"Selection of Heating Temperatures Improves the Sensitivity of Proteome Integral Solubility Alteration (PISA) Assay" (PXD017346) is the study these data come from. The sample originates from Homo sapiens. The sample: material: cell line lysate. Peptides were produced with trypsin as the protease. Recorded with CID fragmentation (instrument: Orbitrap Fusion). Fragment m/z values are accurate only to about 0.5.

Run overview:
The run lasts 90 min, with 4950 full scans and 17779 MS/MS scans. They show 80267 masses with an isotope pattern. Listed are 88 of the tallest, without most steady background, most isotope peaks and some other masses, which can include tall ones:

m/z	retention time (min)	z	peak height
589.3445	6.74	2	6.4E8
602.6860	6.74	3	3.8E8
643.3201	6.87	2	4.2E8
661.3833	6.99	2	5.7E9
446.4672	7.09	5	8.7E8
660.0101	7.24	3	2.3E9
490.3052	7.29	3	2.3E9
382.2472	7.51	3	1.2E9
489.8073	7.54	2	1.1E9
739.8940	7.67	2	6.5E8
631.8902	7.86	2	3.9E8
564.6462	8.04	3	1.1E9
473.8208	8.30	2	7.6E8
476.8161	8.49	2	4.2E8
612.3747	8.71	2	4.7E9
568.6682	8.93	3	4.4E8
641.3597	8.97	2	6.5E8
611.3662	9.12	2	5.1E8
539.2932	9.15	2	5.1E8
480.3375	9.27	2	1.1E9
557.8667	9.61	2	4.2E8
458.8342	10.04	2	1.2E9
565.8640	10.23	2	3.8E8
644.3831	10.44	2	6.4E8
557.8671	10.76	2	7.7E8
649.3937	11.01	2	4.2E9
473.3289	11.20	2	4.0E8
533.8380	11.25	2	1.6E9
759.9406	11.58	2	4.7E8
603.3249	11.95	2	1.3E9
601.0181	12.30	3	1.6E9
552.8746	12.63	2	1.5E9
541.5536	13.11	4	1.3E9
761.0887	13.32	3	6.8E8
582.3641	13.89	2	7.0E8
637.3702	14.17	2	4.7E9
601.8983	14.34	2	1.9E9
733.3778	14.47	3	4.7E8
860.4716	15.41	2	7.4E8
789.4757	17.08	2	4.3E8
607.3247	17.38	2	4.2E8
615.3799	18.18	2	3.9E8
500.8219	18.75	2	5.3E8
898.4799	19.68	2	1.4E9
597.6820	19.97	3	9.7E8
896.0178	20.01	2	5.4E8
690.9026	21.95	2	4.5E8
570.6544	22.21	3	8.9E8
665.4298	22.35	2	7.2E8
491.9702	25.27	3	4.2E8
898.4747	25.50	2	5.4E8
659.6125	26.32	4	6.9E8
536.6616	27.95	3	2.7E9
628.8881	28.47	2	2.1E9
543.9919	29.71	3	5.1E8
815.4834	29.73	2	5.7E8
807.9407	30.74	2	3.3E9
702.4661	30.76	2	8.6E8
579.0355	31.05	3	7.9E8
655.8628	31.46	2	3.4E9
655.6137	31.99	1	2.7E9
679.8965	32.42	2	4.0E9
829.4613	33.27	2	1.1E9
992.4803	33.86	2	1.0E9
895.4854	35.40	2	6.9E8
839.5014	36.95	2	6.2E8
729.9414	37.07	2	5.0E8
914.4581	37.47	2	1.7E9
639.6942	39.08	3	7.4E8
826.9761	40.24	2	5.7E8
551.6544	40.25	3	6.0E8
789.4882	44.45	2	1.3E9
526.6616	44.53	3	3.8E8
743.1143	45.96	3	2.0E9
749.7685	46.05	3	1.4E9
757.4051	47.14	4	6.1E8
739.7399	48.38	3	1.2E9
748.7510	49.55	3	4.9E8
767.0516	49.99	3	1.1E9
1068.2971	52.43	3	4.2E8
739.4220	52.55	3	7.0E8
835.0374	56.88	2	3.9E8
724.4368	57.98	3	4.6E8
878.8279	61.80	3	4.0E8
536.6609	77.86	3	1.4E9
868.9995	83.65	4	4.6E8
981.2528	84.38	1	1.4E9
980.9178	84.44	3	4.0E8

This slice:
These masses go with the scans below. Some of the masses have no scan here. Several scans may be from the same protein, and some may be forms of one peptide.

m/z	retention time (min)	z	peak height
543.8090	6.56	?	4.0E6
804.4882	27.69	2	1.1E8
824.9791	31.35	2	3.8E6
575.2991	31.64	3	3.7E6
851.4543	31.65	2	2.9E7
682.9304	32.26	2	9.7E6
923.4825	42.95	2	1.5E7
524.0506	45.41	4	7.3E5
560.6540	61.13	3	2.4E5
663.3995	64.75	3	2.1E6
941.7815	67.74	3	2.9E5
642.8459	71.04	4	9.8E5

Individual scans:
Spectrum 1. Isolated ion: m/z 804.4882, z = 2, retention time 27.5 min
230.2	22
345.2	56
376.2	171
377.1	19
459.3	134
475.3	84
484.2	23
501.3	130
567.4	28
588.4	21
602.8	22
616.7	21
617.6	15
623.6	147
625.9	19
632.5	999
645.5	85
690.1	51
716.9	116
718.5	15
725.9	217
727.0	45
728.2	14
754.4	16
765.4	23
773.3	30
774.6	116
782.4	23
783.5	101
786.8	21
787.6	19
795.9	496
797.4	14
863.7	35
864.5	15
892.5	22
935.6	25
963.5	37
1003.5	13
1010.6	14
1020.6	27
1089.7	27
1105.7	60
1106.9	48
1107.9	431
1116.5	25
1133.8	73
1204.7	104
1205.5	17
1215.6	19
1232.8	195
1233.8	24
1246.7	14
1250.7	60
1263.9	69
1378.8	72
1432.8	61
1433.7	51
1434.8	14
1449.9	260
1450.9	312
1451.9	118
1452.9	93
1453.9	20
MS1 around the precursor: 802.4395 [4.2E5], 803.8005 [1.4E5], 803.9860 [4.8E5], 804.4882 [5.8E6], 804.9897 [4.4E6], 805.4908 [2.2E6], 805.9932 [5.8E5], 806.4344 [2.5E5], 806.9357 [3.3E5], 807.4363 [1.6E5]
Peak labels: b1 = 345.2, y1 = 376.2, y1 iso1 = 377.1, y2 = 475.3, b2-NH3 = 484.2, b2 = 501.3, b8^2+ = 567.4, y3 = 588.4, y9^2+ = 632.5, y4 = 645.5, p-H2O^2+ = 795.9, y6 = 863.7, y6 iso1 = 864.5, b5 = 892.5, a6 = 935.6, b6 = 963.5, b7 = 1020.6, y8-H2O = 1089.7, a8 = 1105.7, y8 = 1107.9, b8-NH3 = 1116.5, b8 = 1133.8, a9 = 1204.7, b9 = 1232.8, b9 iso1 = 1233.8, y9 = 1263.9
Best match: [+229.1629]-DRPFFAGLVK[+229.1629] (0.99)

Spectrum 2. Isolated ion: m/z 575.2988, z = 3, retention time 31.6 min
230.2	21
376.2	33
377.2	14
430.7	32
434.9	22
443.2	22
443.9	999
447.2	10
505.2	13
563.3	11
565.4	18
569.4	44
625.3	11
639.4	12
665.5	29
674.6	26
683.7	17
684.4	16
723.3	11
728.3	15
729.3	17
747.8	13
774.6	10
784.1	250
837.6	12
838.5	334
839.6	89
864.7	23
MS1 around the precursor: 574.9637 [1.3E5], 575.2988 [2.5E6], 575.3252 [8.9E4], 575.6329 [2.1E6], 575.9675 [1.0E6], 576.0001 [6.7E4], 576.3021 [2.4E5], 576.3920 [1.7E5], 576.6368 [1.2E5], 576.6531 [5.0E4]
Peak labels: y1 = 376.2, b5^2+ = 430.7, p-H2O^3+ = 569.4
Best match: [+229.1629]-FQAFDWGSSAK[+229.1629] and a sodium ion in place of a proton (+21.982 Da), position not fixed by the fragments (0.40)

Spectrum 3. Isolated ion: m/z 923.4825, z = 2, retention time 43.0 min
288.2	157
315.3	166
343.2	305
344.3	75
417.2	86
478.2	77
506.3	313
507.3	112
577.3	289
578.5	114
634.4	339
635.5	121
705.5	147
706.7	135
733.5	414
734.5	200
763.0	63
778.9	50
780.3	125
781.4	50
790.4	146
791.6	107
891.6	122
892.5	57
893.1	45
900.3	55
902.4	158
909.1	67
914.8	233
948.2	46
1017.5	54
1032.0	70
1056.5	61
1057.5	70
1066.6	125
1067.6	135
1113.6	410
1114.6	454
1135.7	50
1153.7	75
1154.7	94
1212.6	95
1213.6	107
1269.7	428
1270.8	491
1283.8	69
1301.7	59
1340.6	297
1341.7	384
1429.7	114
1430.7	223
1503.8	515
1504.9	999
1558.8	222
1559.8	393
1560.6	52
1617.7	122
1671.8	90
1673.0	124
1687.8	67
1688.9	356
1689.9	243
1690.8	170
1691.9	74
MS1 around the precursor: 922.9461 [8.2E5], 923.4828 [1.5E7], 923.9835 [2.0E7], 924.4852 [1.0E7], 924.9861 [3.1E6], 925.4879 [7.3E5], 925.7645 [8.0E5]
Peak labels: y2 = 288.2, a1 = 315.3, b1 = 343.2, y3 = 417.2, a2 = 478.2, b2 = 506.3, b2 iso1 = 507.3, b3 = 577.3, b3 iso1 = 578.5, b4 = 634.4, a5 = 705.5, b5 = 733.5, b5 iso1 = 734.5, y6 = 780.3, y6 iso1 = 781.4, b6 = 790.4, y8 = 1056.5, b8 = 1066.6, y9 = 1113.6, b9-H2O = 1135.7, b9 = 1153.7, y10 = 1212.6, y11 = 1269.7, b10-NH3 = 1283.8, y12 = 1340.6, b11 = 1429.7, y13 = 1503.8, b12 = 1558.8, b13 = 1671.8
Best match: [+229.1629]-IYAGVGEFSFEEIR (0.99)

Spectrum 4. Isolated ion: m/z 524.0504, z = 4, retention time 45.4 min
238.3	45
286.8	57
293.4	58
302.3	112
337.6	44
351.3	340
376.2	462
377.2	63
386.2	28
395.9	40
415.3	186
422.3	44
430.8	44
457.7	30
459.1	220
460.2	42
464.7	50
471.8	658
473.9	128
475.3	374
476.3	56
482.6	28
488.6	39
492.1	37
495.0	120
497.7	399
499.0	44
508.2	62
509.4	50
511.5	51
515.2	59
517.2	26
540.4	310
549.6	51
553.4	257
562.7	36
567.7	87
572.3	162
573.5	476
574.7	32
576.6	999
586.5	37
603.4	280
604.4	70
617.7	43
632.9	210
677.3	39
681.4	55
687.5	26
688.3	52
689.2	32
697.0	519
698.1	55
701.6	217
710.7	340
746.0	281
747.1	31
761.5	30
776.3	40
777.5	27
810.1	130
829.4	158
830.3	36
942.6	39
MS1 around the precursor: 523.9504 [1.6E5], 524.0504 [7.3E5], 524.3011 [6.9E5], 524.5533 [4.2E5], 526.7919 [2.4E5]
Peak labels: y3^2+ = 302.3, b4^2+ = 351.3, y1 = 376.2, y1 iso1 = 377.2, b5^2+ = 415.3, b2 = 459.1, b2 iso1 = 460.2, b6^2+ = 471.8, y2 = 475.3, y2 iso1 = 476.3, y6^2+ = 495.0, b7^2+ = 553.4, y7-NH3^2+ or y7-H2O^2+ = 567.7, b3 = 572.3, y7^2+ = 576.6, y3 = 603.4, y3 iso1 = 604.4, y8^2+ = 632.9, y9^2+ = 697.0, b9^2+ = 710.7, b10^2+ = 746.0, y10^2+ = 761.5, b11^2+ = 810.1, b5 = 829.4, b5 iso1 = 830.3, b6 = 942.6
Best match: [+229.1629]-TQLEQLYQWAQVK[+229.1629] (0.99)

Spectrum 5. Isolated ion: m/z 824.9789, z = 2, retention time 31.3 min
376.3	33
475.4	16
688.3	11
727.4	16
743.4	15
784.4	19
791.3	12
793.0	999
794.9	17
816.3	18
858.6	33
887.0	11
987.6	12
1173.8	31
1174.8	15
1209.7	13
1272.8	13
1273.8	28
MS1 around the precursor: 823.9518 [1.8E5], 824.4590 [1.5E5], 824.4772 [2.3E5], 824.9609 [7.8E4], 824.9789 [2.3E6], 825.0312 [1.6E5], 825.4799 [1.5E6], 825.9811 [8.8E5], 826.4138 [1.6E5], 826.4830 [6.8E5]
Peak labels: y1 = 376.3, y2 = 475.4, y6 = 858.6, y8 = 1173.8, b9 = 1273.8
Best match: [+229.1629]-M[+15.9949]VWEGLNVVK[+229.1629] (0.90)

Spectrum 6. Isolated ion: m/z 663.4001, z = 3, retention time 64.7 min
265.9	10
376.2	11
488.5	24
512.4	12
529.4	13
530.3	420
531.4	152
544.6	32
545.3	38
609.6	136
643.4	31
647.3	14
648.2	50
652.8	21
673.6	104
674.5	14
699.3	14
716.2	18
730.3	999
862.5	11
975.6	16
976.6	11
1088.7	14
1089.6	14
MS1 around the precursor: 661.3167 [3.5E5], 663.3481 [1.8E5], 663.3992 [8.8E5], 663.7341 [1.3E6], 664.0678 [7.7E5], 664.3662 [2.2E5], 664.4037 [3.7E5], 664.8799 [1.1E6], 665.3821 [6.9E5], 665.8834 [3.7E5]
Peak labels: y1 = 376.2, b6^2+ = 488.5, y3 = 530.3, y3 iso1 = 531.4, b7^2+ = 544.6, b8^2+ = 609.6, y4 = 643.4, b9^2+ = 673.6, b10^2+ = 730.3, b5 = 862.5, b6 = 975.6, b6 iso1 = 976.6, b7 = 1088.7
Best match: [+229.1629]-DQLIYLLEQLPGK[+229.1629] (0.99)

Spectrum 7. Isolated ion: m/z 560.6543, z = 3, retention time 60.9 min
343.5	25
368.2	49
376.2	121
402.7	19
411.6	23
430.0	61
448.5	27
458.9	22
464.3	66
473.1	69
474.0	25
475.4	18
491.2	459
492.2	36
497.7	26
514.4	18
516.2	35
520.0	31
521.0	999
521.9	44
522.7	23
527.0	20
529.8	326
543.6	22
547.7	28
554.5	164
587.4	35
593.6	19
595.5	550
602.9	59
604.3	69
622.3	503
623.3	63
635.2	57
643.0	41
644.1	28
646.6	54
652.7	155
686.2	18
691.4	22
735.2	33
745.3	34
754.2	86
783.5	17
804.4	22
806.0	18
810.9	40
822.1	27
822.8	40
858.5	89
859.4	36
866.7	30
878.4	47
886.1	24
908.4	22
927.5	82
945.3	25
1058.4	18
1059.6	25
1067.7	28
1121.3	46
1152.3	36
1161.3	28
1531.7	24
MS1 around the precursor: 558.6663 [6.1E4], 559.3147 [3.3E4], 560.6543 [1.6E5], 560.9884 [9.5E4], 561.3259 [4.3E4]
Peak labels: y4^2+ = 368.2, y1 = 376.2, y5^2+ = 411.6, b7-H2O^2+ = 464.3, y2 = 491.2, y2 iso1 = 492.2, b8-H2O^2+ = 521.0, b8^2+ = 529.8, p-H2O^3+ = 554.5, b9^2+ = 595.5, y3 = 622.3, y3 iso1 = 623.3, b10^2+ = 652.7, b5 = 745.3, y5-H2O = 804.4, b6 = 858.5, b6 iso1 = 859.4, b7-H2O = 927.5
Best match: [+229.1629]-MLGDVLSIMDK[+229.1629] (0.99)

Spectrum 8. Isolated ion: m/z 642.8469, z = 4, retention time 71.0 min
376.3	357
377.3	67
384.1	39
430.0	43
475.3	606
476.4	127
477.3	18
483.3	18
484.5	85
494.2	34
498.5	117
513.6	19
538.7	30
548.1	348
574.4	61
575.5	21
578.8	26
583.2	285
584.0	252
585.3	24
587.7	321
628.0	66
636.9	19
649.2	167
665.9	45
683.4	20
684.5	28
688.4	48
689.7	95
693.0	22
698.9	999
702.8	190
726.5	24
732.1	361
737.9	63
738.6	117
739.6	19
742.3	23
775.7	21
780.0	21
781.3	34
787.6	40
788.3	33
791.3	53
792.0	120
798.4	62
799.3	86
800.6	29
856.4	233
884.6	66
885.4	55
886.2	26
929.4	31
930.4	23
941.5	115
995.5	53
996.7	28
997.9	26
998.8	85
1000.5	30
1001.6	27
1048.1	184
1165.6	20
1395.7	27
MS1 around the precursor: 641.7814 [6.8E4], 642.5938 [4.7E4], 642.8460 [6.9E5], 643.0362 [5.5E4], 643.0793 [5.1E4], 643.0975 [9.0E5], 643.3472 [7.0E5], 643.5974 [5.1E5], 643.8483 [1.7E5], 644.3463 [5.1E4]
Peak labels: y1 = 376.3, y1 iso1 = 377.3, y6^2+ = 430.0, y2 = 475.3, y2 iso1 = 476.4, b7^2+ = 498.5, b8^2+ = 548.1, b9^2+ = 583.2, y8^2+ = 587.7, b10^2+ = 649.2, y4 = 688.4, b11-H2O^2+ = 689.7, y10^2+ = 702.8, y11^2+ = 737.9, b4 = 742.3, b5-H2O = 781.3, y12^2+ = 787.6, b5 = 799.3, b13^2+ = 856.4, b14^2+ = 884.6, b7 = 995.5, b7 iso1 = 996.7, b9 = 1165.6, b11 = 1395.7
Best match: [+229.1629]-YM[+15.9949]N[+0.9840]SGPVVAMVWEGLNVVK[+229.1629] (0.95)

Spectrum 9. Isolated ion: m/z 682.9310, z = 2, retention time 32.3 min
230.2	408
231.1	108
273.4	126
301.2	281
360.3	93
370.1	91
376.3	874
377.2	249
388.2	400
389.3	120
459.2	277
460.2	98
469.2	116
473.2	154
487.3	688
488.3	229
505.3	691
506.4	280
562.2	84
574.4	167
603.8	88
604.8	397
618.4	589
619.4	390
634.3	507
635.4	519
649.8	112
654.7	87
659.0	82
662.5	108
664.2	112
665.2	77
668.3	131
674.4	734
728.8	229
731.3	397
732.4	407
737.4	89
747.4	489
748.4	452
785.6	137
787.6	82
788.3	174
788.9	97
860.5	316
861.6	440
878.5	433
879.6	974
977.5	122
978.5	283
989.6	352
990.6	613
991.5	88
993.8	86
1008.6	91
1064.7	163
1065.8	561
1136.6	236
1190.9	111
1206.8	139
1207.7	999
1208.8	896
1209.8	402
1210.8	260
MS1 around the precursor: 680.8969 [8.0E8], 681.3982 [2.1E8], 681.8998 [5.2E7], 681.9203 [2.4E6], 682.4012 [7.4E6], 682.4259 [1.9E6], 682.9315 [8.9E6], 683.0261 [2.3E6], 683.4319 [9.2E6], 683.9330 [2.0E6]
Peak labels: b1 = 301.2, a2 = 360.3, b2-H2O = 370.1, y1 = 376.3, y1 iso1 = 377.2, b2 = 388.2, b2 iso1 = 389.3, a3 = 459.2, b3-H2O = 469.2, b3 = 487.3, b3 iso1 = 488.3, y2 = 505.3, y2 iso1 = 506.4, y3 = 618.4, b4 = 634.3, y4 = 731.3, b5 = 747.4, b6 = 860.5, y5 = 878.5, y6 = 977.5, b7 = 989.6, y7 = 1064.7
Best match: [+229.1629]-ASVFLLEK[+229.1629] (0.99)

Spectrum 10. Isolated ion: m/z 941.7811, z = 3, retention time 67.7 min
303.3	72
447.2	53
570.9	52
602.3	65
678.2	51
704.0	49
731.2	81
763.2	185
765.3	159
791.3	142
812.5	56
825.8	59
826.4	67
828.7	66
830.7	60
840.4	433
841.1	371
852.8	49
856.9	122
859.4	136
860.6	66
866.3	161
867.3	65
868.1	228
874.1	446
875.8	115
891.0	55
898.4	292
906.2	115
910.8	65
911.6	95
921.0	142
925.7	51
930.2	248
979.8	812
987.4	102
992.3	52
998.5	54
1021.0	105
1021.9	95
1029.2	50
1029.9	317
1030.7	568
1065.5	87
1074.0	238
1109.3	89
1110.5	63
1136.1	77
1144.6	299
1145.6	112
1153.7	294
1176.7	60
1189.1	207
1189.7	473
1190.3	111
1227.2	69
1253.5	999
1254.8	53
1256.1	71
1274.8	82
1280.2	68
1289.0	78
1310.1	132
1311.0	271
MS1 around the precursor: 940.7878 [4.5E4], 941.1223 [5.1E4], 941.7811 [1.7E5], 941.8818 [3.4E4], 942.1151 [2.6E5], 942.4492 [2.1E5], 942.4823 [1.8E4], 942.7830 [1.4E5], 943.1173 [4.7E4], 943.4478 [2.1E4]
Peak labels: y3 = 447.2, y5 = 678.2, y6 = 765.3, b11^2+ = 791.3, b5 = 828.7, b12^2+ = 840.4, y7 = 866.3, y7 iso1 = 867.3, b13^2+ = 898.4, b14^2+ = 979.8, y16^2+ = 998.5, b15-H2O^2+ = 1021.0, b15^2+ or y8 = 1029.9, b16^2+ = 1074.0, y9 = 1144.6, y9 iso1 = 1145.6, b17^2+ = 1153.7, y19^2+ = 1176.7, b18^2+ = 1189.1, b19^2+ = 1253.5, b20^2+ = 1310.1
Best match: [+229.1629]-EIGLWFHPEELVDYTSC[+57.0215]AQNW (0.99)

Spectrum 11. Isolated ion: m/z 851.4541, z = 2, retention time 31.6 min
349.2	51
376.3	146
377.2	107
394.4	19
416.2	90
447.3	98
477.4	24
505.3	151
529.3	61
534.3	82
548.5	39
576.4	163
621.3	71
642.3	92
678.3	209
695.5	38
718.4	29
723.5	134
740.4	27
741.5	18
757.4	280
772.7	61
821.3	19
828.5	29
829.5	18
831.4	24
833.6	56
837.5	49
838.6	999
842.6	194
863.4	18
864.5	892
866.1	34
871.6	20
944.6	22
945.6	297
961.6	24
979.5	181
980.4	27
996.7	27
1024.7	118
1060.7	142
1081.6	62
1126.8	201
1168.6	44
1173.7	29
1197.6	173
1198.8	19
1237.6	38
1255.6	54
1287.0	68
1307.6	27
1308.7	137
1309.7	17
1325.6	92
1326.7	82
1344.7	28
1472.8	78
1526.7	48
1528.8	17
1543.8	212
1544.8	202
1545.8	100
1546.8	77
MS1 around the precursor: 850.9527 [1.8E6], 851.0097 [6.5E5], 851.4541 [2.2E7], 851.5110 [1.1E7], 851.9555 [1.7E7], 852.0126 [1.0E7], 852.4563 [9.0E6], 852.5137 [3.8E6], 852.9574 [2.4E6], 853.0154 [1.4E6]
Peak labels: a1 = 349.2, y1 = 376.3, b1 = 377.2, y2 = 447.3, a2 = 477.4, b2 = 505.3, y3 = 534.3, a3 = 548.5, b3 = 576.4, y4 = 621.3, y5 = 678.3, a4 = 695.5, b4 = 723.5, b5 = 838.6, p-H2O^2+ = 842.6, y6 = 864.5, y7-H2O = 961.6, y7 = 979.5, y7 iso1 = 980.4, b6 = 1024.7, b7 = 1081.6, y8 = 1126.8, b8 = 1168.6, y9 = 1197.6, y9 iso1 = 1198.8, b9-H2O = 1237.6, b9 = 1255.6, y10-H2O = 1307.6, b10-H2O or y10-NH3 = 1308.7, y10 = 1325.6, b10 = 1326.7
Best match: [+229.1629]-FQAFDWGSSAK[+229.1629] (0.99)

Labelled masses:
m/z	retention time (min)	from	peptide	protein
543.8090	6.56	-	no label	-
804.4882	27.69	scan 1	[+229.1629]-DRPFFAGLVK[+229.1629]	NME1 (or a close relative)
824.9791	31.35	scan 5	[+229.1629]-M[+15.9949]VWEGLNVVK[+229.1629]	NME1 (or a close relative)
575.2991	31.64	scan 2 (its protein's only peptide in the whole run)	[+229.1629]-FQAFDWGSSAK[+229.1629] plus a sodium ion in place of a proton (+21.982 Da), site not determined (only a guess)	LIPA, if the peptide is right (rests on one peptide)
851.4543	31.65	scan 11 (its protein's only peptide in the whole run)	[+229.1629]-FQAFDWGSSAK[+229.1629]	LIPA (rests on one peptide)
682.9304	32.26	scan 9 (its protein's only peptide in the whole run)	[+229.1629]-ASVFLLEK[+229.1629]	THOC3 (rests on one peptide)
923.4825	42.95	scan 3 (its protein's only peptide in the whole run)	[+229.1629]-IYAGVGEFSFEEIR	BUB1B (rests on one peptide)
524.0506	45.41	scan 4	[+229.1629]-TQLEQLYQWAQVK[+229.1629]	GCLM
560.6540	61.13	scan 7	[+229.1629]-MLGDVLSIMDK[+229.1629]	CDC42EP4
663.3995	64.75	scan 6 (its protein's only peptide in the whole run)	[+229.1629]-DQLIYLLEQLPGK[+229.1629]	VPS33B (rests on one peptide)
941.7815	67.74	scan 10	[+229.1629]-EIGLWFHPEELVDYTSC[+57.0215]AQNW	NME1
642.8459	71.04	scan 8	[+229.1629]-YM[+15.9949]N[+0.9840]SGPVVAMVWEGLNVVK[+229.1629]	a variant or close relative of NME1

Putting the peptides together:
- Scans 1, 5, 8 and 10: 4 peptides of Nucleoside diphosphate kinase A (NME1, P15531) or of its close relatives.